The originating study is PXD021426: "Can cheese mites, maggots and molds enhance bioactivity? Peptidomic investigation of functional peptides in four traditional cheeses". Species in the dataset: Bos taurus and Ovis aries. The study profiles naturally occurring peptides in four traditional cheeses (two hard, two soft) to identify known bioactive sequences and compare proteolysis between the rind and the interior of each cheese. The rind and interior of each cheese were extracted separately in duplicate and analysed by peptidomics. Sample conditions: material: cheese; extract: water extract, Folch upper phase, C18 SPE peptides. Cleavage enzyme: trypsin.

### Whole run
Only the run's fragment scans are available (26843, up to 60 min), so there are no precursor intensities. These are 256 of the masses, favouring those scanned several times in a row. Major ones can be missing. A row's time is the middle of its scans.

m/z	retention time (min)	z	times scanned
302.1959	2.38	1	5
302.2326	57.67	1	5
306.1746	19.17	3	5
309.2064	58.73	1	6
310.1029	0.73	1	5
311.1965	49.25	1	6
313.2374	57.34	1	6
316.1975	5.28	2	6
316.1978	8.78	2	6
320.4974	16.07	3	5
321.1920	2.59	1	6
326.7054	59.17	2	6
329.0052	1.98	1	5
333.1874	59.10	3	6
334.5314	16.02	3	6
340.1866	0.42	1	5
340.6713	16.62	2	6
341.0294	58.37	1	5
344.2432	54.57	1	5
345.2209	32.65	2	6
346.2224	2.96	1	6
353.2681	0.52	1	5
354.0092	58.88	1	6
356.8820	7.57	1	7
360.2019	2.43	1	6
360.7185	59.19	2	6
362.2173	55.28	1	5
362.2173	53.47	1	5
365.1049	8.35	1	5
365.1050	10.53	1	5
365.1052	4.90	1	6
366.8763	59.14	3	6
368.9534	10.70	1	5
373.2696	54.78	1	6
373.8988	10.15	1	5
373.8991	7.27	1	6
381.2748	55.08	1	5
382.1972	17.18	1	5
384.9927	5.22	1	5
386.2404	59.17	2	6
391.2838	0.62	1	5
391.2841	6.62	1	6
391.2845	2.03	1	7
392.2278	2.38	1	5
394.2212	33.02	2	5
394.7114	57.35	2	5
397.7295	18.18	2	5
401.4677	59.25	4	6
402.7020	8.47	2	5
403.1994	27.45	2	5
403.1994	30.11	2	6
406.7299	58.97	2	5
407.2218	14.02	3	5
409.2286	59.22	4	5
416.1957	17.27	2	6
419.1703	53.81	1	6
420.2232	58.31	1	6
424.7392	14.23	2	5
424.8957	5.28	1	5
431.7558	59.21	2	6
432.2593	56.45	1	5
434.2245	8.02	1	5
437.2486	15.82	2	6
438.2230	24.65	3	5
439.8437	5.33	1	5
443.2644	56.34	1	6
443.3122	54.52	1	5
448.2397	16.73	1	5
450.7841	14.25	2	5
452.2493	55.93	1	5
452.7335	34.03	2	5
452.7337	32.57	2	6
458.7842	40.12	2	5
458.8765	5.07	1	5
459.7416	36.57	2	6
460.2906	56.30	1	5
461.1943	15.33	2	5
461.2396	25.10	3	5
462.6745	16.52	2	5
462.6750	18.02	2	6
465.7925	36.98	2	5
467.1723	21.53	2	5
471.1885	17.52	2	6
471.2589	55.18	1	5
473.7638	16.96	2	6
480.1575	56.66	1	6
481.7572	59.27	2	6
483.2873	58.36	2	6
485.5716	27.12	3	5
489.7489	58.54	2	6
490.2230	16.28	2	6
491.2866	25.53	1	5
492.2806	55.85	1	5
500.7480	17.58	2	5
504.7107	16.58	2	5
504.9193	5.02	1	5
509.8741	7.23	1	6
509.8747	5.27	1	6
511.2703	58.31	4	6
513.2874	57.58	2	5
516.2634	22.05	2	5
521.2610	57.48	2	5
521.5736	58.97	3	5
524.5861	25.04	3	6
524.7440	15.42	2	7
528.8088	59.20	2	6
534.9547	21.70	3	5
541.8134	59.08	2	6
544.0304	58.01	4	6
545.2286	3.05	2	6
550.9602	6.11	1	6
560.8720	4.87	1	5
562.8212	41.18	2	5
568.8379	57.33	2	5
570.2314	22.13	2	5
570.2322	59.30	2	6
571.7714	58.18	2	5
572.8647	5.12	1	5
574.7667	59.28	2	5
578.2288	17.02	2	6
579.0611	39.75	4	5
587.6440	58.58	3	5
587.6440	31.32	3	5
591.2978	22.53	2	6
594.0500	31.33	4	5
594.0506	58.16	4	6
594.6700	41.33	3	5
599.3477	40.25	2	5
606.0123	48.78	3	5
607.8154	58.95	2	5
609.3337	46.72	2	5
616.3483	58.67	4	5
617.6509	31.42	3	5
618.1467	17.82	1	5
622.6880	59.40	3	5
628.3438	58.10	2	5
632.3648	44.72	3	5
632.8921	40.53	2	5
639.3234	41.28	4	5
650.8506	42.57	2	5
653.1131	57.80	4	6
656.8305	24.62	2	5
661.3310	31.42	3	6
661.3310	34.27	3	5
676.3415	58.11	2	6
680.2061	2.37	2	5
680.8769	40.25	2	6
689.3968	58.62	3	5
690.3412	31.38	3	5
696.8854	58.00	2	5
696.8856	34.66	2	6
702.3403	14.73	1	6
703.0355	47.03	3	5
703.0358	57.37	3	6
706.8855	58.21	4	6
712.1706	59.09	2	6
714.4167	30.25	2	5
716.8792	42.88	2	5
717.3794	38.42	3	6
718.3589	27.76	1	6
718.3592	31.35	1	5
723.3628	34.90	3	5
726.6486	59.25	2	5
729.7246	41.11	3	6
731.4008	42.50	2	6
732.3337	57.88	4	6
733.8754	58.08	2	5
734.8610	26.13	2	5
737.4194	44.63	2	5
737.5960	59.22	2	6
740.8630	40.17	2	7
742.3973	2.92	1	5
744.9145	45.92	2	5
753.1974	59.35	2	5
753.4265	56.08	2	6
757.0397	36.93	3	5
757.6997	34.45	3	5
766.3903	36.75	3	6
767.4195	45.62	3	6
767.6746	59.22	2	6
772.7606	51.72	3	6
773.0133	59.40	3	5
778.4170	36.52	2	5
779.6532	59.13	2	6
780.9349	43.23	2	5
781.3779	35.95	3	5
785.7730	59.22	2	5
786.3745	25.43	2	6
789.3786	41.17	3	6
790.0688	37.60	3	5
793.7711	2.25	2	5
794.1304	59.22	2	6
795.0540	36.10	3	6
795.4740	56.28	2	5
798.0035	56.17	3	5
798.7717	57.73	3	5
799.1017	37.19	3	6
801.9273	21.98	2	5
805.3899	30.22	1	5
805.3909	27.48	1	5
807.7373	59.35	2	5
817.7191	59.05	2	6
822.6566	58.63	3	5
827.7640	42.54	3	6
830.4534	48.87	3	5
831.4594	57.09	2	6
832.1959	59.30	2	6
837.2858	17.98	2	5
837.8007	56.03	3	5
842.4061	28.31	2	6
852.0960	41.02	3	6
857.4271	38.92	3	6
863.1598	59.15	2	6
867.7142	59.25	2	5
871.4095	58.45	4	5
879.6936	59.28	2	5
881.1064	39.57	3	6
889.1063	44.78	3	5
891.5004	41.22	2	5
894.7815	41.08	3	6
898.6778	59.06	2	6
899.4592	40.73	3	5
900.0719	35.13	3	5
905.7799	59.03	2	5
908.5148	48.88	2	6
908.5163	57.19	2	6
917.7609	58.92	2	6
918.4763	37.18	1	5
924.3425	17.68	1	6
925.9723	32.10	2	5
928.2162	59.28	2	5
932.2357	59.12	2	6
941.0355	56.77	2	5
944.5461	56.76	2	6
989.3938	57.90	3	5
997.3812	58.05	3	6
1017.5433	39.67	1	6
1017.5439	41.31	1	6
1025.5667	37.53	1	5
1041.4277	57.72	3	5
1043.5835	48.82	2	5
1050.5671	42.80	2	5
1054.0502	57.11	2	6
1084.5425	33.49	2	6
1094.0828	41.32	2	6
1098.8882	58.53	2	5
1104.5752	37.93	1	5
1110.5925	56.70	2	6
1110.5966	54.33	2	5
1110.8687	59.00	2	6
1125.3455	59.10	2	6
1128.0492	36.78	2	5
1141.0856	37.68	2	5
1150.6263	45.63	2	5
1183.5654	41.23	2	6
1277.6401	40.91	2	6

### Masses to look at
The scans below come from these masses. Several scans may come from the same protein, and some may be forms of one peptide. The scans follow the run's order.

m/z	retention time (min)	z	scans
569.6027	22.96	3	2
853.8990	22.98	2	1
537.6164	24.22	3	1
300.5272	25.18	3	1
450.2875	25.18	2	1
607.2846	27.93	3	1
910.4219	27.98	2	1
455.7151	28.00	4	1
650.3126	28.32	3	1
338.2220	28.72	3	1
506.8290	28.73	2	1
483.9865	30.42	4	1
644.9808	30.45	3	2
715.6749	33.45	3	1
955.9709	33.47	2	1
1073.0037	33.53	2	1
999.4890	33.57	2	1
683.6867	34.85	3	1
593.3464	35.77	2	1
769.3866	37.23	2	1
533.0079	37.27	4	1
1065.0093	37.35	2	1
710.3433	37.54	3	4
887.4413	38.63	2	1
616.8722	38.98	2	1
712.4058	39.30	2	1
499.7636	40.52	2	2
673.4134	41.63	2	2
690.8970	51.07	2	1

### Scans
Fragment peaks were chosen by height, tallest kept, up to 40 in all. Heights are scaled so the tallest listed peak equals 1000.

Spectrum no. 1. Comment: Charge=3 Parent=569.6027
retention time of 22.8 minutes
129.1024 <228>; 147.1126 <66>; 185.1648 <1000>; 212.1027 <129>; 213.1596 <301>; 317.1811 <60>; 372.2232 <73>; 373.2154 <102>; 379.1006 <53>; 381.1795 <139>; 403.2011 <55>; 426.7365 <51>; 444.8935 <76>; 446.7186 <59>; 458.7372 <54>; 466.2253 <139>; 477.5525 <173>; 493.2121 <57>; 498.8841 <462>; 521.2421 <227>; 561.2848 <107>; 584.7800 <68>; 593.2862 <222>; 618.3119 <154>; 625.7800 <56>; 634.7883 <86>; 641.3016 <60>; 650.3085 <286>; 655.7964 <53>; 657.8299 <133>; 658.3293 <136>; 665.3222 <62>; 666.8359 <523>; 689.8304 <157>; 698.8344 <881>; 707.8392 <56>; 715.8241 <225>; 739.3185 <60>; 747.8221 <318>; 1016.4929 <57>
Peptide matches:
* IVPNS[+79.9663]AEERLHSM[+15.9949]K (firm, 98%)
Identified fragments:
129.1024	y1-H2O
147.1126	y1
185.1648	a2
212.1027	internal PN
213.1596	b2
317.1811	y3-CH4SO
379.1006	internal PNS[+79.9663]
381.1795	y3
426.7365	y7-CH4SO++
458.7372	y7++
498.8841	y12+++
593.2862	y10-H3PO4++
650.3085	y11-H3PO4++
698.8344	y12-H3PO4++
715.8241	y12-CH4SO++
747.8221	y12++

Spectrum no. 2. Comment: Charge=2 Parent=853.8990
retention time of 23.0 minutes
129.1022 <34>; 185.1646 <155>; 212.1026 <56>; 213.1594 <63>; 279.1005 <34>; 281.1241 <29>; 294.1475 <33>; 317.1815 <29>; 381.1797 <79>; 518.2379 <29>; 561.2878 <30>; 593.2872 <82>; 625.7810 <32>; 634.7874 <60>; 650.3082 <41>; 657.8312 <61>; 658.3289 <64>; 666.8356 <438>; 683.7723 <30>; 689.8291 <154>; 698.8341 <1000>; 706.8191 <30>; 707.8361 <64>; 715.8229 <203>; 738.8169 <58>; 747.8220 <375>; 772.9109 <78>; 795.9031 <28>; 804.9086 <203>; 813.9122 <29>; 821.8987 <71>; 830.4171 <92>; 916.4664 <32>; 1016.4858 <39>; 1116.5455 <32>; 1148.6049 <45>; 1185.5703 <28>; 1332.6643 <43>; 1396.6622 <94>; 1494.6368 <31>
Same neutral mass as scan 1, at another charge and at about the same time. Recurring here: scan 1's b2, y3 and y12++.
Peptide matches:
* IVPNS[+79.9663]AEERLHSM[+15.9949]K (firm, 99%)
Identified fragments:
129.1022	y1-H2O
185.1646	a2
212.1026	internal PN
213.1594	b2
294.1475	y2
317.1815	y3-CH4SO
381.1797	y3
518.2379	y4
593.2872	y10-H3PO4++
650.3082	y11-H3PO4++
698.8341	y12-H3PO4++
715.8229	y12-CH4SO++
738.8169	y12-H2O++
747.8220	y12++
804.9086	parent-H3PO4++
821.8987	parent-CH4SO++
916.4664	y7
1116.5455	y9
1185.5703	y10-H3PO4
1396.6622	y12-H3PO4
1494.6368	y12

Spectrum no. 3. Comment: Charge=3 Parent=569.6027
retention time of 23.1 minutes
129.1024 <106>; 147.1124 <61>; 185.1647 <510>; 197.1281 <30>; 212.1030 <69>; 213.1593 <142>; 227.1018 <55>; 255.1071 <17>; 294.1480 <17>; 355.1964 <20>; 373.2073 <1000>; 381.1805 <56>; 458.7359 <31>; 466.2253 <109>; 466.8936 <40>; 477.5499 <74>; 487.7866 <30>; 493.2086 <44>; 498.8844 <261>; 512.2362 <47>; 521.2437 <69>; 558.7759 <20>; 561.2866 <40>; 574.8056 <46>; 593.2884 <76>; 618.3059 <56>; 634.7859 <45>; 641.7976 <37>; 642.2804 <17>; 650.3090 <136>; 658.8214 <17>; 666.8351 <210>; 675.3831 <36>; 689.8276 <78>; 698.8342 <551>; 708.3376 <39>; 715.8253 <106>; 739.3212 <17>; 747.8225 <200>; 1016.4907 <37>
The same precursor as scan 1 and at about the same time. Shared peaks include scan 1's b2, y1, y3, y7++, y12++ and y12+++.
Peptide matches:
* IVPNS[+79.9663]AEERLHSM[+15.9949]K (firm, 99%)
Identified fragments:
129.1024	y1-H2O
147.1124	y1
185.1647	a2
197.1281	internal VP
212.1030	internal PN
213.1593	b2
294.1480	y2
381.1805	y3
458.7359	y7++
498.8844	y12+++
558.7759	y9++
593.2884	y10-H3PO4++
642.2804	y10++
650.3090	y11-H3PO4++
698.8342	y12-H3PO4++
715.8253	y12-CH4SO++
747.8225	y12++

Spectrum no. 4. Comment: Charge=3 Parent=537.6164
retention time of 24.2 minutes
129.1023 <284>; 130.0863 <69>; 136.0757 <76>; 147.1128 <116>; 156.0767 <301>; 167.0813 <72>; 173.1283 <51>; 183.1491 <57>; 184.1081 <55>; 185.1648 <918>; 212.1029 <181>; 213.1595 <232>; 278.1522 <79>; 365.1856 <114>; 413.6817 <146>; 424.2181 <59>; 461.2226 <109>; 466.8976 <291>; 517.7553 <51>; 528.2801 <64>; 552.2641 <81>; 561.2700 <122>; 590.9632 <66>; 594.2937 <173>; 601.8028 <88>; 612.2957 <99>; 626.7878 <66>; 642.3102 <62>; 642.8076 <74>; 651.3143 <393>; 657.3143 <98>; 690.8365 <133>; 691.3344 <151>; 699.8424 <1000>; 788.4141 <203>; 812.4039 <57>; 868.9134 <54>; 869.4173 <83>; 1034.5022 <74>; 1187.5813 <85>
Relative to scan 1, the neutral mass is about 95.96 Da lighter. The peaks in common include that scan's b2 and y1. Moved by the same mass, divided by the ion's charge: scan 1's y12++ to 699.8424, y12+++ to 466.8976.
Peptide matches:
* IVPNSAEERLHSMK (good, 90%)
Identified fragments:
129.1023	y1-H2O
130.0863	y1-NH3
147.1128	y1
184.1081	internal PN-CO
185.1648	a2
212.1029	internal PN
213.1595	b2
278.1522	y2
365.1856	y3
466.8976	y12+++
528.2801	internal EERL
594.2937	y10++
642.3102	y11-H2O++
642.8076	y11-NH3++
651.3143	y11++
690.8365	y12-H2O++
691.3344	y12-NH3++
699.8424	y12++
1187.5813	y10

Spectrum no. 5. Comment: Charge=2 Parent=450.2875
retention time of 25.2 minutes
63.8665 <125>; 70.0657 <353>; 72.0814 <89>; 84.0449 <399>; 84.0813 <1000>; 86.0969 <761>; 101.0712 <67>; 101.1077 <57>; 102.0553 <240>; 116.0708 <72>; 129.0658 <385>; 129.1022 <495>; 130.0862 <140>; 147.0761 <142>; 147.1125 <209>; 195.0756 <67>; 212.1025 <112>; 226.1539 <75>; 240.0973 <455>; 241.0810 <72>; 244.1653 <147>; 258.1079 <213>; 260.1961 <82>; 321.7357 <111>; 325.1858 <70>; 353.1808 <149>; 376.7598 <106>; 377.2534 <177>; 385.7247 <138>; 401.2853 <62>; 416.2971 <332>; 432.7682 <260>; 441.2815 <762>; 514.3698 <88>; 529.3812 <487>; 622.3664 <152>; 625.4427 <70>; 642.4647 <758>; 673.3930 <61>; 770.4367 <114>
Peptide matches:
* EQLLRLK (firm, 99%)
Identified fragments:
84.0449	imm. E-H2O
84.0813	imm. K-NH3
86.0969	imm. L/I
101.0712	imm. Q
101.1077	imm. K
102.0553	a1
129.1022	y1-H2O
130.0862	y1-NH3
147.1125	y1
240.0973	b2-H2O
241.0810	b2-NH3
258.1079	b2
260.1961	y2
321.7357	y5++
353.1808	b3-H2O
377.2534	y6-NH3++
416.2971	y3
441.2815	parent-H2O++
529.3812	y4
622.3664	b5-H2O
625.4427	y5-NH3
642.4647	y5

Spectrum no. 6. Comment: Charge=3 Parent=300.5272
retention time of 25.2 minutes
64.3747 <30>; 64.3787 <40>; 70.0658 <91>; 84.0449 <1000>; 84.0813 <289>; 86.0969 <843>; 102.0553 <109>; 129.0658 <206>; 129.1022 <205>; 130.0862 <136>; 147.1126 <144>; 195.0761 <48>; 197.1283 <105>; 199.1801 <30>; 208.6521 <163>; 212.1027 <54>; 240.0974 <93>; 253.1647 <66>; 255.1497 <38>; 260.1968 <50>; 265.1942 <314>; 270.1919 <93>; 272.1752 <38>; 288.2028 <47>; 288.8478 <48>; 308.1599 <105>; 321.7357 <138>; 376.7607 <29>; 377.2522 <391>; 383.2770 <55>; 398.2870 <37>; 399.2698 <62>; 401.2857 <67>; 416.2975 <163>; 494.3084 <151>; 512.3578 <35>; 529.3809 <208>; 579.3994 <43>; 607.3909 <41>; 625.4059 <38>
The same neutral mass as scan 5, in a different charge state and at about the same time. Recurring here: that scan's y1, y2, y3, y4 and y5++.
Peptide matches:
* EQLLRLK (firm, 99%)
Identified fragments:
84.0449	imm. E-H2O
84.0813	imm. K-NH3
86.0969	imm. L/I
102.0553	a1
129.1022	y1-H2O
130.0862	y1-NH3
147.1126	y1
208.6521	y3++
240.0974	b2-H2O
260.1968	y2
265.1942	y4++
270.1919	internal LR
321.7357	y5++
377.2522	y6-NH3++
383.2770	internal LLR
398.2870	y3-H2O
399.2698	y3-NH3
416.2975	y3
512.3578	y4-NH3
529.3809	y4

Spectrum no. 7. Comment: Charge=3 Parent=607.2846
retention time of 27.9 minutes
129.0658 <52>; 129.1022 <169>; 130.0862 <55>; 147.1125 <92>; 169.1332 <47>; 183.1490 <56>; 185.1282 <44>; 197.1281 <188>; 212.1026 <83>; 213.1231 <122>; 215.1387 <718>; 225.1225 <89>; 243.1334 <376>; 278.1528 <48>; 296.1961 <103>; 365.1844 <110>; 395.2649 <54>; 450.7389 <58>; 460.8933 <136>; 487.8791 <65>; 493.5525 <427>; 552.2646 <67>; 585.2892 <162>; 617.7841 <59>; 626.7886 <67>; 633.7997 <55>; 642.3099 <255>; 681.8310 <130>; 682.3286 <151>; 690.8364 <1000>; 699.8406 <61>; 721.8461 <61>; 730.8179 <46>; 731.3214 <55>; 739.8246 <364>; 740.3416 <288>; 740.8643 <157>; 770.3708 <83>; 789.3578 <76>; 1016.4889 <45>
Compared with scan 4, the neutral mass is about 209.00 Da heavier. Recurring here: that scan's y1, y2 and y3.
Peptide matches:
* EIVPNS[+79.9663]AEERLHSMK (firm, 98%)
Identified fragments:
129.1022	y1-H2O
130.0862	y1-NH3
147.1125	y1
169.1332	internal VP-CO
197.1281	internal VP
212.1026	internal PN
215.1387	a2
225.1225	b2-H2O
243.1334	b2
278.1528	y2
365.1844	y3
450.7389	y7++
493.5525	y12+++
585.2892	y10-H3PO4++
642.3099	y11-H3PO4++
690.8364	y12-H3PO4++
730.8179	y12-H2O++
731.3214	y12-H2O++ 13C
739.8246	y12++
789.3578	y13++

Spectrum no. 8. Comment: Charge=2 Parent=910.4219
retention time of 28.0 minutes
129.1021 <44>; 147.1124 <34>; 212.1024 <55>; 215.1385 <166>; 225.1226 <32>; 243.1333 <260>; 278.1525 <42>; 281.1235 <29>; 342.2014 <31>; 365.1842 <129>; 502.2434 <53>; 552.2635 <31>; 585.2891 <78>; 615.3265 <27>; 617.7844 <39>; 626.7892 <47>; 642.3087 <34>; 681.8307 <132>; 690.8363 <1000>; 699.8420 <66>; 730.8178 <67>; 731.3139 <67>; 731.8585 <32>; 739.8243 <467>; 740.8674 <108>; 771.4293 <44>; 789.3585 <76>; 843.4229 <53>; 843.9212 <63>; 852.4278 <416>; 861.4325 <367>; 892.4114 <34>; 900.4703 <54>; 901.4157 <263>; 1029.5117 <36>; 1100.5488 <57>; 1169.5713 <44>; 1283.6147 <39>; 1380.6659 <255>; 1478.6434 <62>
The same neutral mass as scan 7, at another charge and at about the same time. Shared peaks include scan 7's b2, y1, y2, y3, y12++ and y13++.
Peptide matches:
* EIVPNS[+79.9663]AEERLHSMK (firm, 99%)
Identified fragments:
129.1021	y1-H2O
147.1124	y1
212.1024	internal PN
215.1385	a2
225.1226	b2-H2O
243.1333	b2
278.1525	y2
342.2014	b3
365.1842	y3
502.2434	y4
585.2891	y10-H3PO4++
615.3265	y5
642.3087	y11-H3PO4++
690.8363	y12-H3PO4++
730.8178	y12-H2O++
731.3139	y12-NH3++
739.8243	y12++
771.4293	y6
789.3585	y13++
861.4325	parent-H3PO4++
900.4703	y7
901.4157	parent-H2O++
1029.5117	y8
1100.5488	y9
1169.5713	y10-H3PO4
1283.6147	y11-H3PO4
1380.6659	y12-H3PO4
1478.6434	y12

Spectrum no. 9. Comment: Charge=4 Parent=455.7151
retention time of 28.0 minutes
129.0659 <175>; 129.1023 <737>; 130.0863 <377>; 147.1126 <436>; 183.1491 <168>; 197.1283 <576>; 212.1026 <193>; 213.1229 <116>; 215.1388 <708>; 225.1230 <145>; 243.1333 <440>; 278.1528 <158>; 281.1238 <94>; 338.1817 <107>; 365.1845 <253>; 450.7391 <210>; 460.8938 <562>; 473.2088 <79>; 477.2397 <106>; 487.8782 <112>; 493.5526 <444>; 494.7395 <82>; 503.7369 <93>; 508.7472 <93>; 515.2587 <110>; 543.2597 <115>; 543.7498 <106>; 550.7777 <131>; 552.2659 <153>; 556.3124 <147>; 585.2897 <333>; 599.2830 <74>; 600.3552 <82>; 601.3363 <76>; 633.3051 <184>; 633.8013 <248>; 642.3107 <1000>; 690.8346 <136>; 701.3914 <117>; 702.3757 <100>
The same neutral mass as scan 7, at another charge and at about the same time. The peaks in common include that scan's b2, y1, y2, y3, y7++ and y12+++.
Peptide matches:
* EIVPNS[+79.9663]AEERLHSMK (firm, 99%)
Identified fragments:
129.1023	y1-H2O
130.0863	y1-NH3
147.1126	y1
197.1283	internal VP
212.1026	internal PN
215.1388	a2
225.1230	b2-H2O
243.1333	b2
278.1528	y2
338.1817	internal LHS
365.1845	y3
450.7391	y7++
493.5526	y12+++
515.2587	y8++
550.7777	y9++
585.2897	y10-H3PO4++
642.3107	y11-H3PO4++
690.8346	y12-H3PO4++

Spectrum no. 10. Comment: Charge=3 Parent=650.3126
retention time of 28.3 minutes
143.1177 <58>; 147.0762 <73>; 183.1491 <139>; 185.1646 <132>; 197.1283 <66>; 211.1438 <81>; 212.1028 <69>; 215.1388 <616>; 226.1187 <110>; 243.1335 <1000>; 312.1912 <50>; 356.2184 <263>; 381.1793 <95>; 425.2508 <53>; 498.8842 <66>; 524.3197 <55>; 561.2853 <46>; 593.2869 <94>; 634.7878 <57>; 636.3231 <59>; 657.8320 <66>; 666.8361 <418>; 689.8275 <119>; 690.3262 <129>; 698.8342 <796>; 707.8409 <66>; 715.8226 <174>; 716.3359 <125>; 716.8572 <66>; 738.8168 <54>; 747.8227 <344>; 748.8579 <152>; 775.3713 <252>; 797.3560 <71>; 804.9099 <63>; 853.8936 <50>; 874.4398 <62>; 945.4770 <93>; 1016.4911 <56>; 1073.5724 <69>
Peptide matches:
* LEIVPNS[+79.9663]AEERLHSM[+15.9949]K (fair, 70%)
* LEIVPNSAEERLHS[+79.9663]M[+15.9949]K (speculative, 20%)
Identified fragments for the first candidate:
197.1283	internal VP
212.1028	internal PN
215.1388	a2
243.1335	b2
356.2184	b3
381.1793	y3
593.2869	y10-H3PO4++
698.8342	y12-H3PO4++
715.8226	y12-CH4SO++
738.8168	y12-H2O++
747.8227	y12++
797.3560	y13++
804.9099	y14-H3PO4++
853.8936	y14++

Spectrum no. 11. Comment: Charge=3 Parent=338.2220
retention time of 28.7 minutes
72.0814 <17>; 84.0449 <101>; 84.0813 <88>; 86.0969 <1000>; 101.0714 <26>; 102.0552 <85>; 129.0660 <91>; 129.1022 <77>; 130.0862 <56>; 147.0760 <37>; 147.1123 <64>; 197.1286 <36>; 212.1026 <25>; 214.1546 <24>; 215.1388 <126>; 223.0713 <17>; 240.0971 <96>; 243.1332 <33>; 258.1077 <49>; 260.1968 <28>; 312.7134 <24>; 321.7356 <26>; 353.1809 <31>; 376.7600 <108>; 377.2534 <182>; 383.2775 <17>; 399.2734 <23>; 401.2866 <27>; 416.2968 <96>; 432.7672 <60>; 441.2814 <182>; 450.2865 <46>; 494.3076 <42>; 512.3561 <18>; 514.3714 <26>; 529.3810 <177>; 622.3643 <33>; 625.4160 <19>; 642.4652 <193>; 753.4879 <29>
Relative to scan 5, this peptide measures about 113.08 Da heavier. Shared peaks include that scan's y1, y2, y3, y4, y5 and y5++.
Peptide matches:
* LEQLLRLK (firm, 99%)
Identified fragments:
84.0449	imm. E-H2O
84.0813	imm. K-NH3
86.0969	imm. L/I
101.0714	imm. Q
102.0552	imm. E
129.1022	y1-H2O
130.0862	y1-NH3
147.1123	y1
215.1388	a2
240.0971	internal EQ-H2O
243.1332	b2
258.1077	internal EQ
260.1968	y2
321.7356	y5++
353.1809	b3-H2O
377.2534	y6-NH3++
383.2775	internal LLR
399.2734	y3-NH3
416.2968	y3
441.2814	y7-H2O++
450.2865	y7++
512.3561	y4-NH3
529.3810	y4
642.4652	y5

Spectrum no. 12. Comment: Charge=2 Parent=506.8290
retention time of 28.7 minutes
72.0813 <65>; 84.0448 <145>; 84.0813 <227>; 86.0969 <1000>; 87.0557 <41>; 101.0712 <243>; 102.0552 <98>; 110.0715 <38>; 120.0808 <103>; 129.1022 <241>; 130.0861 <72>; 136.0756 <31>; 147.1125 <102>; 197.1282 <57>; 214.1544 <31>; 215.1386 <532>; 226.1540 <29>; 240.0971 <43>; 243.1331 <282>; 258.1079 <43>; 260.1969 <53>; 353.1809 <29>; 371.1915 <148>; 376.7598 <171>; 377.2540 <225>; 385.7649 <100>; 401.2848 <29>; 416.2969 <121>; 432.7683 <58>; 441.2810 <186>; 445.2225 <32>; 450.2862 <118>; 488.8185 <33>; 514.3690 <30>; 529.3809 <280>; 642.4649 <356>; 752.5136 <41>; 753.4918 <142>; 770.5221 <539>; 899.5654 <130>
The same neutral mass as scan 11, at another charge and at about the same time. Shared peaks include scan 11's b2, y1, y2, y3, y4, y5 and y7++.
Peptide matches:
* LEQLLRLK (firm, 99%)
Identified fragments:
84.0448	imm. E-H2O
84.0813	imm. K-NH3
86.0969	imm. L/I
101.0712	imm. Q
102.0552	imm. E
129.1022	y1-H2O
130.0861	y1-NH3
147.1125	y1
215.1386	a2
240.0971	internal EQ-H2O
243.1331	b2
258.1079	internal EQ
260.1969	y2
353.1809	b3-H2O
371.1915	b3
377.2540	y6-NH3++
385.7649	y6++
416.2969	y3
441.2810	y7-H2O++
450.2862	y7++
529.3809	y4
642.4649	y5
753.4918	y6-NH3
770.5221	y6
899.5654	y7

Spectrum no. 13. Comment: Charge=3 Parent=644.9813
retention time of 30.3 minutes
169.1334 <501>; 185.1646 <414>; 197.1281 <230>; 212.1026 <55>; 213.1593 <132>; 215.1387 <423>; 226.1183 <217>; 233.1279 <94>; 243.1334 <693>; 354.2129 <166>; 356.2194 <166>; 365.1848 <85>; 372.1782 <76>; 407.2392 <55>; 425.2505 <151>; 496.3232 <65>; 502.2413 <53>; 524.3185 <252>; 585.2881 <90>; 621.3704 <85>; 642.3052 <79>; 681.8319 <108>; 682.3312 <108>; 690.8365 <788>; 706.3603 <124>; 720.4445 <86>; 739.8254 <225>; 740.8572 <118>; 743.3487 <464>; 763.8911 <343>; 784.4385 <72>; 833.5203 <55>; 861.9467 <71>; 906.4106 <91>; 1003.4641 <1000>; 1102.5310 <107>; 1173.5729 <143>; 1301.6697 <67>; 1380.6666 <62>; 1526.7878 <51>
Relative to scan 7, this peptide measures about 113.09 Da heavier. Recurring here: that scan's y3 and y12++. Moved by the same mass: scan 7's b2 to 356.2194 (b3 here).
Peptide matches:
* LEIVPNS[+79.9663]AEERLHSMK (good, 85%)
Identified fragments:
215.1387	a2
243.1334	b2
356.2194	b3
365.1848	y3
502.2413	y4
585.2881	y10-H3PO4++
642.3052	y11-H3PO4++
690.8365	y12-H3PO4++
739.8254	y12++
1380.6666	y12-H3PO4

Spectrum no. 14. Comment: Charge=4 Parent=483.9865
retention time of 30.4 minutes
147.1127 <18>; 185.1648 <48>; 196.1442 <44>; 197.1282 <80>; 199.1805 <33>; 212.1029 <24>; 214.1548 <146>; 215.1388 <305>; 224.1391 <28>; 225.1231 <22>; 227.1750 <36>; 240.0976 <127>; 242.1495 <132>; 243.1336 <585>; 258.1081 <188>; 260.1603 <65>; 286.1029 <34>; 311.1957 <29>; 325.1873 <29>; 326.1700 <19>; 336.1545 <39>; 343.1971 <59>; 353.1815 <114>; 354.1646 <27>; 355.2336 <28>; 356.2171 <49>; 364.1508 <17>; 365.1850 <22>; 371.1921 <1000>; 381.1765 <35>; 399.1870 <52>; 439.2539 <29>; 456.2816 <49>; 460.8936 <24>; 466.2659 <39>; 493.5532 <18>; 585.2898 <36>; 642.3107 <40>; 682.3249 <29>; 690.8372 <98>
Same neutral mass as scan 13, in a different charge state and at about the same time. Recurring here: that scan's b2, b3 and y3.
Peptide matches:
* LEIVPNS[+79.9663]AEERLHSMK (fair, 80%)
* LEIVPNSAEERLHS[+79.9663]MK (speculative, 10%)
Identified fragments for the first candidate:
147.1127	y1
215.1388	a2
225.1231	b2-H2O
243.1336	b2
356.2171	b3
365.1850	y3
439.2539	internal EIVP
493.5532	y12+++
585.2898	y10-H3PO4++
642.3107	y11-H3PO4++
690.8372	y12-H3PO4++

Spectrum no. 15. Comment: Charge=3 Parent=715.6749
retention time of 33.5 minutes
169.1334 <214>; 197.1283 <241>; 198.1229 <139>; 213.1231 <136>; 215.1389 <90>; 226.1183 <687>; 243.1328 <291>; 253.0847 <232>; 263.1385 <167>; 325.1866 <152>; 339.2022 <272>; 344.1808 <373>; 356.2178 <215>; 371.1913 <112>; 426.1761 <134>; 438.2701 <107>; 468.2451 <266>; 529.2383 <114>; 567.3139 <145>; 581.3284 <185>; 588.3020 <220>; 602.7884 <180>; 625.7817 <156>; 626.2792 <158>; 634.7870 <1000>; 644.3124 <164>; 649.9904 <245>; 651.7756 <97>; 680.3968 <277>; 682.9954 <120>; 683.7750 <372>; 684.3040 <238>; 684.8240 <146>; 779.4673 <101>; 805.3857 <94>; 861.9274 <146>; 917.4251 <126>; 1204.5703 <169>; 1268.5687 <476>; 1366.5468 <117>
Peptide matches:
* VPQLEIVPNS[+79.9663]AEERLHSM[+15.9949] (good, 95%)
Identified fragments:
169.1334	a2
197.1283	b2
198.1229	internal PQ-CO
215.1389	internal LE-CO
226.1183	internal PQ
243.1328	internal LE
253.0847	y2
325.1866	b3
339.2022	internal PQL
356.2178	internal LEI
371.1913	internal QLE
438.2701	b4
468.2451	internal PQLE
529.2383	y9-H3PO4++
567.3139	b5
581.3284	internal PQLEI
634.7870	y11-H3PO4++
651.7756	y11-CH4SO++
680.3968	b6
683.7750	y11++
779.4673	b7
805.3857	y14-H3PO4++
861.9274	y15-H3PO4++
1268.5687	y11-H3PO4
1366.5468	y11

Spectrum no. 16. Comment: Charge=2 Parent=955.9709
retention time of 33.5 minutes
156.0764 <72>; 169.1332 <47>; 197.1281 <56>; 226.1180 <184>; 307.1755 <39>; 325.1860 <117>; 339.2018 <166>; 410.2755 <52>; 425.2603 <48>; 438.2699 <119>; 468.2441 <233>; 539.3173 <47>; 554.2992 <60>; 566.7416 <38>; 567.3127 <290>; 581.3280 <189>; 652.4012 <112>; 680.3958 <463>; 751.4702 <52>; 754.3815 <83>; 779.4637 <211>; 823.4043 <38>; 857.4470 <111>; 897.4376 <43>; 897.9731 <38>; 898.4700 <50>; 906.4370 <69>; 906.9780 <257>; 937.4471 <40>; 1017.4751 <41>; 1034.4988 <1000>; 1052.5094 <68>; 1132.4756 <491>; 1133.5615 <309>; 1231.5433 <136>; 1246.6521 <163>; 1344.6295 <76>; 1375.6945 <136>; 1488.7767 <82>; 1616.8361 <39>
Against scan 15, the neutral mass is about 234.08 Da lighter. The peaks in common include scan 15's b2, b3, b4, b5, b6 and b7. Shifted by that mass, divided by the ion's charge: that scan's y11 to 1132.4756 (y9 here), y11++ to 566.7416 (y9++ here).
Peptide matches:
* VPQLEIVPNS[+79.9663]AEERLH (firm, 99%)
Identified fragments:
156.0764	y1
169.1332	a2
197.1281	b2
226.1180	internal PQ
307.1755	b3-H2O
325.1860	b3
339.2018	internal PQL
410.2755	a4
425.2603	y3
438.2699	b4
468.2441	internal PQLE
539.3173	a5
554.2992	y4
566.7416	y9++
567.3127	b5
581.3280	internal PQLEI
652.4012	a6
680.3958	b6
751.4702	a7
754.3815	y6
779.4637	b7
823.4043	y7-H3PO4
857.4470	y15-H3PO4++
897.4376	y15-H2O++
906.4370	y15++
906.9780	parent-H3PO4++
937.4471	y8-H3PO4
1034.4988	y9-H3PO4
1132.4756	y9
1133.5615	y10-H3PO4
1231.5433	y10
1246.6521	y11-H3PO4
1344.6295	y11
1375.6945	y12-H3PO4
1488.7767	y13-H3PO4
1616.8361	y14-H3PO4

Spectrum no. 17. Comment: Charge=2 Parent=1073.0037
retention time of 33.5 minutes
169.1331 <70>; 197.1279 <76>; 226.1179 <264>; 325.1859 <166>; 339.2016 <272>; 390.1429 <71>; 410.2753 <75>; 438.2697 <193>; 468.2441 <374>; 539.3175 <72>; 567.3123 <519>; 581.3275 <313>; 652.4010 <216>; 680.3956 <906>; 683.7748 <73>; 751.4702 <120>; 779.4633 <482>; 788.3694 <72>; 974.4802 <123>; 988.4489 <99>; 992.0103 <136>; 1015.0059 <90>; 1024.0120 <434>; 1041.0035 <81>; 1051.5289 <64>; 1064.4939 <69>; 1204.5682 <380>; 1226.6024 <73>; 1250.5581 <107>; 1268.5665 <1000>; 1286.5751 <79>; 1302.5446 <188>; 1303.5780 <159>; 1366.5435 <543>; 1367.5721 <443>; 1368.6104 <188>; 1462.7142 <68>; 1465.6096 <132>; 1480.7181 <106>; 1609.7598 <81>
Same neutral mass as scan 15, at another charge and at about the same time. Shared peaks include scan 15's b2, b3, b4, b5, b6, b7, y11 and y11++.
Peptide matches:
* VPQLEIVPNS[+79.9663]AEERLHSM[+15.9949] (fair, 75%)
* VPQLEIVPNS[+79.9663]AEERLH[+15.9949]SM (speculative, 25%)
Identified fragments for the first candidate:
169.1331	a2
197.1279	b2
226.1179	internal PQ
325.1859	b3
339.2016	internal PQL
390.1429	y3
410.2753	a4
438.2697	b4
468.2441	internal PQLE
539.3175	a5
567.3123	b5
581.3275	internal PQLEI
652.4010	a6
680.3956	b6
683.7748	y11++
751.4702	a7
779.4633	b7
788.3694	y6
974.4802	y17-H3PO4++
988.4489	y8
1024.0120	parent-H3PO4++
1041.0035	parent-CH4SO++
1064.4939	parent-NH3++
1268.5665	y11-H3PO4
1302.5446	y11-CH4SO
1366.5435	y11
1465.6096	y12
1480.7181	y13-H3PO4
1609.7598	y14-H3PO4

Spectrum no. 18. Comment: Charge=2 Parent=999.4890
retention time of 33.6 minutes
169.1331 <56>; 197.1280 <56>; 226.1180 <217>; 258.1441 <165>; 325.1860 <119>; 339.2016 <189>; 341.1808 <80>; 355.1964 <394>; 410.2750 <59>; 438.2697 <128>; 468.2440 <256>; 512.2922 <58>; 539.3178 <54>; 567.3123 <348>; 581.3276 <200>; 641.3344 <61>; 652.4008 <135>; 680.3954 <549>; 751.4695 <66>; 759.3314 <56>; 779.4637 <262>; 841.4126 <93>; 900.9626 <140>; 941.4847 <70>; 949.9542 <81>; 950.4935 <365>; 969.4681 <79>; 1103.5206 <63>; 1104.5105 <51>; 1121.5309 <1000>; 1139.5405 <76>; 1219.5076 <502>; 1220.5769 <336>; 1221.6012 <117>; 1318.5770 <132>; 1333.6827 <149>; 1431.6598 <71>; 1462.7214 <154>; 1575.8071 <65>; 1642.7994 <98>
Relative to scan 16, this peptide measures about 87.04 Da heavier. Shared peaks include that scan's b2, b3, b4, b5, b6 and b7. Moved by the same mass: that scan's y3 to 512.2922 (y4 here), y4 to 641.3344 (y5 here), y6 to 841.4126 (y7 here), y9 to 1219.5076 (y10 here), y10 to 1318.5770 (y11 here).
Peptide matches:
* VPQLEIVPNS[+79.9663]AEERLHS (firm, 99%)
Identified fragments:
169.1331	a2
197.1280	b2
226.1180	internal PQ
325.1860	b3
339.2016	internal PQL
410.2750	a4
438.2697	b4
468.2440	internal PQLE
512.2922	y4
539.3178	a5
567.3123	b5
581.3276	internal PQLEI
641.3344	y5
652.4008	a6
680.3954	b6
751.4695	a7
779.4637	b7
841.4126	y7
900.9626	y16-H3PO4++
949.9542	y16++
950.4935	parent-H3PO4++
1121.5309	y10-H3PO4
1139.5405	b10-H2O
1219.5076	y10
1318.5770	y11
1333.6827	y12-H3PO4
1431.6598	y12
1462.7214	y13-H3PO4
1575.8071	y14-H3PO4

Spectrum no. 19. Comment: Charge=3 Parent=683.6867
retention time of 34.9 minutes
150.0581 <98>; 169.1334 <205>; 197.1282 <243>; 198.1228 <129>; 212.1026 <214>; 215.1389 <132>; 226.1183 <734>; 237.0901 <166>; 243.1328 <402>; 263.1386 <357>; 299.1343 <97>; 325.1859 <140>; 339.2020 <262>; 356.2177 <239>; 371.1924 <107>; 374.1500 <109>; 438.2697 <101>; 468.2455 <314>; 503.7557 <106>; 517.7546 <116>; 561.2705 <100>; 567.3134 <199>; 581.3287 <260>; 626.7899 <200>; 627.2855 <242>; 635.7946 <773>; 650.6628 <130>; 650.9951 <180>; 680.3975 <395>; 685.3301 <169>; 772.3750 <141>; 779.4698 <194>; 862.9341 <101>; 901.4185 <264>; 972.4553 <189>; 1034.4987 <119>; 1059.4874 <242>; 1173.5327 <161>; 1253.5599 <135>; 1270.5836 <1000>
Against scan 18, this peptide measures about 51.07 Da heavier. Recurring here: scan 18's b2, b3, b4, b5, b6 and b7. Moved by the same mass: that scan's y10 to 1270.5836 (y11 here).
Peptide matches:
* VPQLEIVPNSAEERLHSM (firm, 99%)
Identified fragments:
150.0581	y1
169.1334	a2
197.1282	b2
198.1228	internal PQ-CO
212.1026	internal PN
215.1389	internal LE-CO
226.1183	internal PQ
237.0901	y2
243.1328	internal LE
299.1343	internal PNS
325.1859	b3
339.2020	internal PQL
356.2177	internal LEI
371.1924	internal QLE
374.1500	y3
438.2697	b4
468.2455	internal PQLE
567.3134	b5
581.3287	internal PQLEI
626.7899	y11-H2O++
627.2855	y11-NH3++
635.7946	y11++
650.6628	y17+++
650.9951	y17+++ 13C
680.3975	b6
685.3301	y12++
772.3750	y6
779.4698	b7
862.9341	y15++
901.4185	y7
972.4553	y8
1059.4874	y9
1173.5327	y10
1253.5599	y11-NH3
1270.5836	y11

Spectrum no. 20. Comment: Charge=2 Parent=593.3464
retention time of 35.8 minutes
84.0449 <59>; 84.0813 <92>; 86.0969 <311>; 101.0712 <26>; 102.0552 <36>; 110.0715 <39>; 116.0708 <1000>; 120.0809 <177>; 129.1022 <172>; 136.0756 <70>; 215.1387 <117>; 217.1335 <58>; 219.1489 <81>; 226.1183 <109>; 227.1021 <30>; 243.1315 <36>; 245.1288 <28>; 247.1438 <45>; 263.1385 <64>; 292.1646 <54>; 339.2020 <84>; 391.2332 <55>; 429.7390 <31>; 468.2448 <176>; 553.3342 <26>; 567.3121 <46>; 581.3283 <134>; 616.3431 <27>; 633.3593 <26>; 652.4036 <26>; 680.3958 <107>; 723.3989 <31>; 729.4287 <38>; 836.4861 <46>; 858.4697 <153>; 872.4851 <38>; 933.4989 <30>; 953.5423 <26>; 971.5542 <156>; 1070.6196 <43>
Peptide matches:
* YKVPQLEIVP (firm, 99%)
Identified fragments:
84.0449	imm. E-H2O
84.0813	imm. K-NH3
86.0969	imm. L/I
101.0712	imm. Q
102.0552	imm. E
116.0708	y1
136.0756	imm. Y
215.1387	y2
226.1183	internal PQ
243.1315	internal LE
292.1646	b2
339.2020	internal PQL
391.2332	b3
429.7390	b7++
468.2448	internal PQLE
581.3283	internal PQLEI
616.3431	b5
680.3958	y6-H2O
729.4287	b6
858.4697	b7
953.5423	b8-H2O
971.5542	b8
1070.6196	b9

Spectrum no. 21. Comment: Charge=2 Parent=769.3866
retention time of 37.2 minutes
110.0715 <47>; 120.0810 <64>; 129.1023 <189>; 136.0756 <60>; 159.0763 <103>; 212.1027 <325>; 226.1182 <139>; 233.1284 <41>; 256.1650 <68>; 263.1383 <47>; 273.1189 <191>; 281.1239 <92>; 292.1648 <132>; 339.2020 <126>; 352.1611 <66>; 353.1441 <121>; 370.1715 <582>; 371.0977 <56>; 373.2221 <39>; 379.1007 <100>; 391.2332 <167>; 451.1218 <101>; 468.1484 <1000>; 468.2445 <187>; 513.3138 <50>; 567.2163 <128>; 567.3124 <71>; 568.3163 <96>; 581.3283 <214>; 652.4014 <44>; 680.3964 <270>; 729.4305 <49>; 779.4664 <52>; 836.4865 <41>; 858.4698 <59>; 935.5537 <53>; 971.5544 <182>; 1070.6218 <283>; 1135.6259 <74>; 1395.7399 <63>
Compared with scan 20, this peptide measures about 352.08 Da heavier. Shared peaks include that scan's b2, b3, b6, b7, b8 and b9. Moved by the same mass: scan 20's y1 to 468.1484 (y4 here), y2 to 567.2163 (y5 here).
Peptide matches:
* YKVPQLEIVPNS[+79.9663]A (firm, 99%)
Identified fragments:
136.0756	imm. Y
159.0763	y2-H3PO4
212.1027	internal PN
226.1182	internal PQ
273.1189	y3-H3PO4
292.1648	b2
339.2020	internal PQL
370.1715	y4-H3PO4
371.0977	y3
373.2221	b3-H2O
379.1007	internal PNS[+79.9663]
391.2332	b3
451.1218	y4-NH3
468.1484	y4
468.2445	internal PQLE
567.2163	y5
581.3283	internal PQLEI
680.3964	internal PQLEIV
729.4305	b6
858.4698	b7
971.5544	b8
1070.6218	b9

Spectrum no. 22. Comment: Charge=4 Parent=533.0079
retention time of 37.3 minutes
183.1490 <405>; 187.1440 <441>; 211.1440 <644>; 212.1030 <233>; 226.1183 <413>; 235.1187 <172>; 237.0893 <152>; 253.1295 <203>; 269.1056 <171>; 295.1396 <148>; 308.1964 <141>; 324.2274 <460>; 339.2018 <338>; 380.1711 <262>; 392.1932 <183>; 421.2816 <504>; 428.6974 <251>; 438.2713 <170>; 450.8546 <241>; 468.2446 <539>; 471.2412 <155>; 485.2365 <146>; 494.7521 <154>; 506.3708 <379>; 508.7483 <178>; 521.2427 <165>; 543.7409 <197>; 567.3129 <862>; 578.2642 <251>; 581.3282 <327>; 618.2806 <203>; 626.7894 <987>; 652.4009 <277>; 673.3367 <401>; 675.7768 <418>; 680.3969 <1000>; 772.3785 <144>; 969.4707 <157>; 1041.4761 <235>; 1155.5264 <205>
Compared with scan 15, this peptide measures about 16.00 Da lighter. Recurring here: scan 15's b4, b5 and b6. Shifted by that mass, divided by the ion's charge: scan 15's y2 to 237.0893, y11++ to 675.7768.
Peptide matches:
* VPQLEIVPNS[+79.9663]AEERLHSM (good, 90%)
Identified fragments:
235.1187	y4-H2O++
237.0893	y2
339.2018	internal PQL
438.2713	b4
450.8546	y11+++
468.2446	internal PQLE
521.2427	y9-H3PO4++
567.3129	b5
578.2642	y10-H3PO4++
581.3282	internal PQLEI
626.7894	y11-H3PO4++
652.4009	a6
675.7768	y11++
680.3969	b6
772.3785	y6
1041.4761	y9-H3PO4
1155.5264	y10-H3PO4

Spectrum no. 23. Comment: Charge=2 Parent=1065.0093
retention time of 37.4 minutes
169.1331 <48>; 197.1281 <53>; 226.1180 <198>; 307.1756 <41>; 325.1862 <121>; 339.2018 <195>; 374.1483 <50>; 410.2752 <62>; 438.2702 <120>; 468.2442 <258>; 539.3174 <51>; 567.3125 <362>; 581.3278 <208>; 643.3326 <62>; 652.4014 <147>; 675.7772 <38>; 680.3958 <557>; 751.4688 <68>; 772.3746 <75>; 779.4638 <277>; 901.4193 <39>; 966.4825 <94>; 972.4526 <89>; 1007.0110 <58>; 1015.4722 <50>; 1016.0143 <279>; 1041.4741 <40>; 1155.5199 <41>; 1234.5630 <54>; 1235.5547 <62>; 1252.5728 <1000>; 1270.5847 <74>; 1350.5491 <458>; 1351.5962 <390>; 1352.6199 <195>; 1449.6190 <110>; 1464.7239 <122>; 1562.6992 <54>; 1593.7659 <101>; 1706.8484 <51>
Same neutral mass as scan 22, in a different charge state and at about the same time. The peaks in common include that scan's b4, b5, b6, y6 and y11++.
Peptide matches:
* VPQLEIVPNS[+79.9663]AEERLHSM (firm, 99%)
Identified fragments:
169.1331	a2
197.1281	b2
226.1180	internal PQ
307.1756	b3-H2O
325.1862	b3
339.2018	internal PQL
374.1483	y3
410.2752	a4
438.2702	b4
468.2442	internal PQLE
539.3174	a5
567.3125	b5
581.3278	internal PQLEI
643.3326	y5
652.4014	a6
675.7772	y11++
680.3958	b6
751.4688	a7
772.3746	y6
779.4638	b7
901.4193	y7
966.4825	y17-H3PO4++
972.4526	y8
1015.4722	y17++
1016.0143	parent-H3PO4++
1041.4741	y9-H3PO4
1155.5199	y10-H3PO4
1252.5728	y11-H3PO4
1350.5491	y11
1449.6190	y12
1464.7239	y13-H3PO4
1562.6992	y13
1593.7659	y14-H3PO4
1706.8484	y15-H3PO4

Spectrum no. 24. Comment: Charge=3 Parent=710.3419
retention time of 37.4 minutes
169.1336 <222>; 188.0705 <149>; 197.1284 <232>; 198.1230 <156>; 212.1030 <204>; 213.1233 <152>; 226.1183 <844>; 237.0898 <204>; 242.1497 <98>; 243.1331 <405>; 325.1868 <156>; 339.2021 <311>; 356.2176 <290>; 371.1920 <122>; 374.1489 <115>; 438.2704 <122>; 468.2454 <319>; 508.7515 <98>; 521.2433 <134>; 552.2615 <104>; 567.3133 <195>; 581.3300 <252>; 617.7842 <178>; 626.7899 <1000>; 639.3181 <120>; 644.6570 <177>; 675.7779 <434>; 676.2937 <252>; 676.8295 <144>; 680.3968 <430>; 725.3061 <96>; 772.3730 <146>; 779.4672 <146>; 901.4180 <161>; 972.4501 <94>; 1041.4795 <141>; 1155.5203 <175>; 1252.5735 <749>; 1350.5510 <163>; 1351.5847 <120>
The same neutral mass as scan 23, in a different charge state and at about the same time. Shared peaks include scan 23's b6, b7, y3, y6, y7, y8, y11 and y11++.
Peptide matches:
* VPQLEIVPNS[+79.9663]AEERLHSM (firm, 99%)
Identified fragments:
169.1336	a2
197.1284	b2
198.1230	internal PQ-CO
212.1030	internal PN
226.1183	internal PQ
237.0898	y2
242.1497	internal QL
243.1331	internal LE
325.1868	b3
339.2021	internal PQL
356.2176	internal LEI
371.1920	internal QLE
374.1489	y3
438.2704	b4
468.2454	internal PQLE
521.2433	y9-H3PO4++
567.3133	b5
581.3300	internal PQLEI
626.7899	y11-H3PO4++
675.7779	y11++
680.3968	b6
725.3061	y12++
772.3730	y6
779.4672	b7
901.4180	y7
972.4501	y8
1041.4795	y9-H3PO4
1155.5203	y10-H3PO4
1252.5735	y11-H3PO4
1350.5510	y11

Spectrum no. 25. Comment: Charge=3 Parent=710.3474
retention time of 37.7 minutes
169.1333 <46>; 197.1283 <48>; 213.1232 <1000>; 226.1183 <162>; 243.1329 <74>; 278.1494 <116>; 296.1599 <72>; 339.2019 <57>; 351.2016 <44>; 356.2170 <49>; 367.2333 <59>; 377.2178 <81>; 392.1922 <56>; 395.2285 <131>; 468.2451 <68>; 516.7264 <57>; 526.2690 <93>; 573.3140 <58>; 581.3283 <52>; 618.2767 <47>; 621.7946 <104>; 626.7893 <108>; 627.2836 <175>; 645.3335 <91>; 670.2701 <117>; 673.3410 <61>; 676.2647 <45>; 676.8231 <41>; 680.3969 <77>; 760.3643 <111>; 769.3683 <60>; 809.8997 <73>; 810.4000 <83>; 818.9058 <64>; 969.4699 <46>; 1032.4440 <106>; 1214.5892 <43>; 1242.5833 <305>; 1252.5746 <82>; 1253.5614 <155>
Peptide matches:
* VPQLEIVPNSAEERLHS[+79.9663]M (speculative, 30%)
* VPQLEIVPNS[+79.9663]AEERLHSM (speculative, 25%)
Identified fragments for the first candidate:
169.1333	a2
197.1283	b2
626.7893	y11-H3PO4++
680.3969	b6
1252.5746	y11-H3PO4

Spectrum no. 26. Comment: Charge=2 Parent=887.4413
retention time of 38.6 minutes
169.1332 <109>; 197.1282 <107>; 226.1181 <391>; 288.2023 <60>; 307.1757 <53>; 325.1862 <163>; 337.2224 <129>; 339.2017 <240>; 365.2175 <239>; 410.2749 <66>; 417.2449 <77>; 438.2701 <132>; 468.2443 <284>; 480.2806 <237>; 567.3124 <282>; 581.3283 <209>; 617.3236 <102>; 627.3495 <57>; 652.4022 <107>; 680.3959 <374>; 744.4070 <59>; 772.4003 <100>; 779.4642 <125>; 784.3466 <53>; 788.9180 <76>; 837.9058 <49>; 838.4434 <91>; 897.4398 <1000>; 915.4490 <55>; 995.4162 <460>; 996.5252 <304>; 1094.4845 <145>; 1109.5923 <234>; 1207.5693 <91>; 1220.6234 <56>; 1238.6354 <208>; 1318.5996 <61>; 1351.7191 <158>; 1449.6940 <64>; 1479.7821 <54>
Compared with scan 16, the neutral mass is about 137.06 Da lighter. Recurring here: scan 16's b2, b3, b4, b5, b6 and b7. Moved by the same mass: that scan's y3 to 288.2023 (y2 here), y4 to 417.2449 (y3 here), y6 to 617.3236 (y5 here), y9 to 995.4162 (y8 here), y10 to 1094.4845 (y9 here).
Peptide matches:
* VPQLEIVPNS[+79.9663]AEERL (firm, 99%)
Identified fragments:
169.1332	a2
197.1282	b2
226.1181	internal PQ
288.2023	y2
307.1757	b3-H2O
325.1862	b3
339.2017	internal PQL
410.2749	a4
417.2449	y3
438.2701	b4
468.2443	internal PQLE
567.3124	b5
581.3283	internal PQLEI
617.3236	y5
652.4022	a6
680.3959	b6
779.4642	b7
788.9180	y14-H3PO4++
837.9058	y14++
897.4398	y8-H3PO4
995.4162	y8
1094.4845	y9
1109.5923	y10-H3PO4
1207.5693	y10
1238.6354	y11-H3PO4
1318.5996	y11-H2O
1351.7191	y12-H3PO4
1449.6940	y12
1479.7821	y13-H3PO4

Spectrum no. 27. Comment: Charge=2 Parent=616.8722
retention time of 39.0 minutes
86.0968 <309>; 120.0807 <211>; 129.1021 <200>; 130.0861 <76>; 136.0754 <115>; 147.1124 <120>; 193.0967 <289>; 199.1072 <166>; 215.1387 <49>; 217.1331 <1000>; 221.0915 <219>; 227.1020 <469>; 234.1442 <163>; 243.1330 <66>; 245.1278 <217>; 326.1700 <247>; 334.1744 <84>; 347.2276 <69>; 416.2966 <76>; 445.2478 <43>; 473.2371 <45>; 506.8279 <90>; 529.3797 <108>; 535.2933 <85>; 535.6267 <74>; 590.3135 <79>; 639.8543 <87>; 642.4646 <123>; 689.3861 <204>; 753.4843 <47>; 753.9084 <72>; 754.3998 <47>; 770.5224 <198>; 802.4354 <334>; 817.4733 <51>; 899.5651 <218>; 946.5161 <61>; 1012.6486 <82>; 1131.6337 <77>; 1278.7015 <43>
Against scan 11, this peptide measures about 220.09 Da heavier. Shared peaks include that scan's y1, y3, y4 and y5.
Peptide matches:
* GYLEQLLRLK (firm, 99%)
Identified fragments:
86.0968	imm. L/I
129.1021	y1-H2O
130.0861	y1-NH3
136.0754	imm. Y
147.1124	y1
193.0967	a2
221.0915	b2
334.1744	b3
416.2966	y3
506.8279	y8++
529.3797	y4
642.4646	y5
770.5224	y6
899.5651	y7
1012.6486	y8

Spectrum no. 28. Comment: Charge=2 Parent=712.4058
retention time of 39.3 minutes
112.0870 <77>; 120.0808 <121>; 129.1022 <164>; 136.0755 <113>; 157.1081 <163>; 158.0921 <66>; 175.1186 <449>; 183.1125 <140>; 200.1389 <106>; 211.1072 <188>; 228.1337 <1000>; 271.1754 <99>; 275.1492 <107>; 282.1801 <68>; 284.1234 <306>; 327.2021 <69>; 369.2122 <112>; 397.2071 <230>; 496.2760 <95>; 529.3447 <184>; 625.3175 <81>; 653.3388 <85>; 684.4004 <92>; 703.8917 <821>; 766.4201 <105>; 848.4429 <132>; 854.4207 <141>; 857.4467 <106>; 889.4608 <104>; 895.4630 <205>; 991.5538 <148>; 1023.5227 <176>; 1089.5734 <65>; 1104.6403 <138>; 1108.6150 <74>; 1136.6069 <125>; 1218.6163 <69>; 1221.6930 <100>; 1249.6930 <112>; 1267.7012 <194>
Peptide matches:
* RYLGYLEQLLR (firm, 99%)
Identified fragments:
112.0870	imm. R-NH3
136.0755	imm. Y
157.1081	y1-H2O
158.0921	y1-NH3
175.1186	y1
271.1754	y2-NH3
496.2760	y8++
529.3447	y4
653.3388	b5
703.8917	parent-NH3++
766.4201	b6
895.4630	b7
991.5538	y8
1023.5227	b8
1104.6403	y9
1108.6150	a9
1136.6069	b9
1221.6930	a10
1249.6930	b10
1267.7012	y10

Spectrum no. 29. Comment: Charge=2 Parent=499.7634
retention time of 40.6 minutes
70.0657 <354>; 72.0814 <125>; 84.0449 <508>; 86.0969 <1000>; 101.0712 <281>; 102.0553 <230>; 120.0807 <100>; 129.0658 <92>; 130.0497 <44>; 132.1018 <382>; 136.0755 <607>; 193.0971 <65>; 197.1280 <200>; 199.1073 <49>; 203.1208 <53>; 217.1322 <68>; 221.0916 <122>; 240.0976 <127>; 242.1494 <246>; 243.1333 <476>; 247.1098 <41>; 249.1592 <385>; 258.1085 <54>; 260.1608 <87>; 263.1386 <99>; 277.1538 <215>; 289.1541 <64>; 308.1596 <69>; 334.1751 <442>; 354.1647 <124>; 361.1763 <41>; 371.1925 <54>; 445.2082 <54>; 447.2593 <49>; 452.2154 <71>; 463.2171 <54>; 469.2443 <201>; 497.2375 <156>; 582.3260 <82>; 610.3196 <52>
Peptide matches:
* YLGYLEQL (firm, 99%)
Identified fragments:
84.0449	imm. E-H2O
86.0969	imm. L/I
101.0712	imm. Q
102.0553	imm. E
132.1018	y1
136.0755	imm. Y
193.0971	internal GY-CO
221.0916	internal GY
240.0976	internal EQ-H2O
242.1494	y2-H2O
243.1333	y2-NH3
249.1592	a2
258.1085	internal EQ
260.1608	y2
277.1538	b2
334.1751	b3
371.1925	y3-H2O
447.2593	internal LGYL
463.2171	internal GYLE
469.2443	a4
497.2375	b4
582.3260	a5
610.3196	b5

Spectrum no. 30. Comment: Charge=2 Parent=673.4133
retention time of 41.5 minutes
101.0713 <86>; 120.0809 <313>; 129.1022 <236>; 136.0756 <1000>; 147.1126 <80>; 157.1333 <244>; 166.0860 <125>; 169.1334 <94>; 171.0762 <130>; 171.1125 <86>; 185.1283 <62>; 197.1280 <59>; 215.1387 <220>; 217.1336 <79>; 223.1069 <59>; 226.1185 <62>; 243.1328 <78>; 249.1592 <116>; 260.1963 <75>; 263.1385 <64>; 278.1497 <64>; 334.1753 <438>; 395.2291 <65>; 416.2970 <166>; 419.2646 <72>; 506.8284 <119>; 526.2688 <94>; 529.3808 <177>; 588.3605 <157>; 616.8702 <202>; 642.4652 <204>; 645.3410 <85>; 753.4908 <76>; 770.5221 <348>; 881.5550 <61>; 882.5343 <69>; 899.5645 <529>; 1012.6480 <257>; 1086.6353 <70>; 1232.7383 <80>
Compared with scan 27, this peptide measures about 113.08 Da heavier. The peaks in common include that scan's y1, y3, y4, y5, y6, y7, y8 and y8++. Shifted by that mass: that scan's b2 to 334.1753 (b3 here).
Peptide matches:
* LGYLEQLLRLK (firm, 99%)
Identified fragments:
101.0713	imm. Q
129.1022	y1-H2O
136.0756	imm. Y
147.1126	y1
171.1125	b2
215.1387	internal LE-CO
243.1328	internal LE
260.1963	y2
334.1753	b3
416.2970	y3
506.8284	y8++
529.3808	y4
588.3605	y9++
616.8702	y10++
642.4652	y5
753.4908	y6-NH3
770.5221	y6
881.5550	y7-H2O
882.5343	y7-NH3
899.5645	y7
1012.6480	y8
1086.6353	b9
1232.7383	y10

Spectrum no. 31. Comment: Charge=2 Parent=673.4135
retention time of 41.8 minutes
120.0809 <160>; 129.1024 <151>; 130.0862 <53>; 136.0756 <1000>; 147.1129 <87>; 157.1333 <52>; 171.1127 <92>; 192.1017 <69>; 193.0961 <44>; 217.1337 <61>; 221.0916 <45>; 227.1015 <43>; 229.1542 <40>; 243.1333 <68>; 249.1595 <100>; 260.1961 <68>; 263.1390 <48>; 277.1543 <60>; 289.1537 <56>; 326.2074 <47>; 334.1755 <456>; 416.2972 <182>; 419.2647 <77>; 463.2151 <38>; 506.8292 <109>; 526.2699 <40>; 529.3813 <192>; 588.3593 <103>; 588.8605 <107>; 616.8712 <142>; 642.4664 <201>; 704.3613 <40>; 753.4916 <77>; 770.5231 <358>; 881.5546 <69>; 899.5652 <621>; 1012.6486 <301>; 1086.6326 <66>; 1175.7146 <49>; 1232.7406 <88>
The same precursor as scan 30 and at about the same time. The peaks in common include that scan's y5, y6, y7, y8, y8++, y9++, y10 and y10++.
Peptide matches:
* LGYLEQLLRLK (firm, 99%)
Identified fragments:
129.1024	y1-H2O
130.0862	y1-NH3
136.0756	imm. Y
147.1129	y1
171.1127	b2
193.0961	internal GY-CO
221.0916	internal GY
243.1333	internal LE
249.1595	internal YL-CO
260.1961	y2
277.1543	internal YL
334.1755	b3
416.2972	y3
463.2151	internal GYLE
506.8292	y8++
529.3813	y4
588.3593	y9++
588.8605	y9++ 13C
616.8712	y10++
642.4664	y5
704.3613	b6
753.4916	y6-NH3
770.5231	y6
881.5546	y7-H2O
899.5652	y7
1012.6486	y8
1086.6326	b9
1175.7146	y9
1232.7406	y10

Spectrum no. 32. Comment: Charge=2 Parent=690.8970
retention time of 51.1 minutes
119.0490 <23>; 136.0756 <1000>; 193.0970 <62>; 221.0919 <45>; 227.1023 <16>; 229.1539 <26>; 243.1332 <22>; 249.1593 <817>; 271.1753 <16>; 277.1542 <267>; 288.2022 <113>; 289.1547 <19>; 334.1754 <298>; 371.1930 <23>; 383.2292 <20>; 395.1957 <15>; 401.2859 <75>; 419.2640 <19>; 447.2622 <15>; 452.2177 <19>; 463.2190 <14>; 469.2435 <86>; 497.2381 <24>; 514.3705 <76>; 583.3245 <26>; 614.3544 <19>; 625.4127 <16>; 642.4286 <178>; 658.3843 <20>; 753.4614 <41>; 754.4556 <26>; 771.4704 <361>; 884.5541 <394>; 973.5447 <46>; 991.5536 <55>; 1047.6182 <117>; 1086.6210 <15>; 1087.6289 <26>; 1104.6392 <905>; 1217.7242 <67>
Compared with scan 29, this peptide measures about 382.27 Da heavier. The peaks in common include that scan's b2, b3 and b4. Moved by the same mass: that scan's y1 to 514.3705 (y4 here), y2 to 642.4286 (y5 here).
Peptide matches:
* YLGYLEQLLRL (firm, 99%)
Identified fragments:
136.0756	imm. Y
193.0970	internal GY-CO
221.0919	internal GY
243.1332	internal LE
249.1593	a2
271.1753	y2-NH3
277.1542	b2
288.2022	y2
334.1754	b3
371.1930	internal LEQ
401.2859	y3
447.2622	internal LGYL
463.2190	internal GYLE
469.2435	a4
497.2381	b4
514.3705	y4
642.4286	y5
753.4614	y6-H2O
771.4704	y6
884.5541	y7
1047.6182	y8
1086.6210	y9-H2O
1104.6392	y9
1217.7242	y10

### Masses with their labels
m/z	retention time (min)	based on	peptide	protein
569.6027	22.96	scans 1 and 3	IVPNS[+79.9663]AEERLHSM[+15.9949]K	CSN1S1
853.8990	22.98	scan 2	IVPNS[+79.9663]AEERLHSM[+15.9949]K	CSN1S1
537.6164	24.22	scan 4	IVPNSAEERLHSMK	CSN1S1
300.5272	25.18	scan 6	EQLLRLK	CSN1S1
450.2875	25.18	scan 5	EQLLRLK	CSN1S1
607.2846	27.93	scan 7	EIVPNS[+79.9663]AEERLHSMK	CSN1S1
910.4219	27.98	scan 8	EIVPNS[+79.9663]AEERLHSMK	CSN1S1
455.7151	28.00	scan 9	EIVPNS[+79.9663]AEERLHSMK	CSN1S1
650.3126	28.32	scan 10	LEIVPNS[+79.9663]AEERLHSM[+15.9949]K (site uncertain)	CSN1S1
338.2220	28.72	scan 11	LEQLLRLK	CSN1S1
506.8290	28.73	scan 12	LEQLLRLK	CSN1S1
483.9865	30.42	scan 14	LEIVPNS[+79.9663]AEERLHSMK (site uncertain)	CSN1S1
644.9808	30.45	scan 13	LEIVPNS[+79.9663]AEERLHSMK	CSN1S1
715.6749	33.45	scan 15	VPQLEIVPNS[+79.9663]AEERLHSM[+15.9949]	CSN1S1
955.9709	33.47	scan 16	VPQLEIVPNS[+79.9663]AEERLH	CSN1S1
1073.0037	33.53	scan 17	VPQLEIVPNS[+79.9663]AEERLHSM[+15.9949] (site uncertain)	CSN1S1
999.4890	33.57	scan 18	VPQLEIVPNS[+79.9663]AEERLHS	CSN1S1
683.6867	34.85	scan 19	VPQLEIVPNSAEERLHSM	CSN1S1
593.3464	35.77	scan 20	YKVPQLEIVP	CSN1S1
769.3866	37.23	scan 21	YKVPQLEIVPNS[+79.9663]A	CSN1S1
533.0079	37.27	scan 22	VPQLEIVPNS[+79.9663]AEERLHSM	CSN1S1
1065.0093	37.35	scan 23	VPQLEIVPNS[+79.9663]AEERLHSM	CSN1S1
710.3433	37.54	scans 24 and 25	VPQLEIVPNS[+79.9663]AEERLHSM	CSN1S1
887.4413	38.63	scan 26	VPQLEIVPNS[+79.9663]AEERL	CSN1S1
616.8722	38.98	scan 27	GYLEQLLRLK	CSN1S1
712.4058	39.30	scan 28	RYLGYLEQLLR	CSN1S1
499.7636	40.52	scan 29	YLGYLEQL	CSN1S1
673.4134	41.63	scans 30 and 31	LGYLEQLLRLK	CSN1S1
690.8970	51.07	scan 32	YLGYLEQLLRL	CSN1S1

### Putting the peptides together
- Scans 1, 2, 3, 4, 5, 6, 7, 8, 9, 10, 11, 12, 13, 14, 15, 16, 17, 18, 19, 20, 21, 22, 23, 24, 26, 27, 28, 29, 30, 31 and 32: 16 peptides of Alpha-S1-casein (CSN1S1, P02662). These scans cover residues 105-117 and 119-139 of its 214 residues. Scan 25 may belong here too.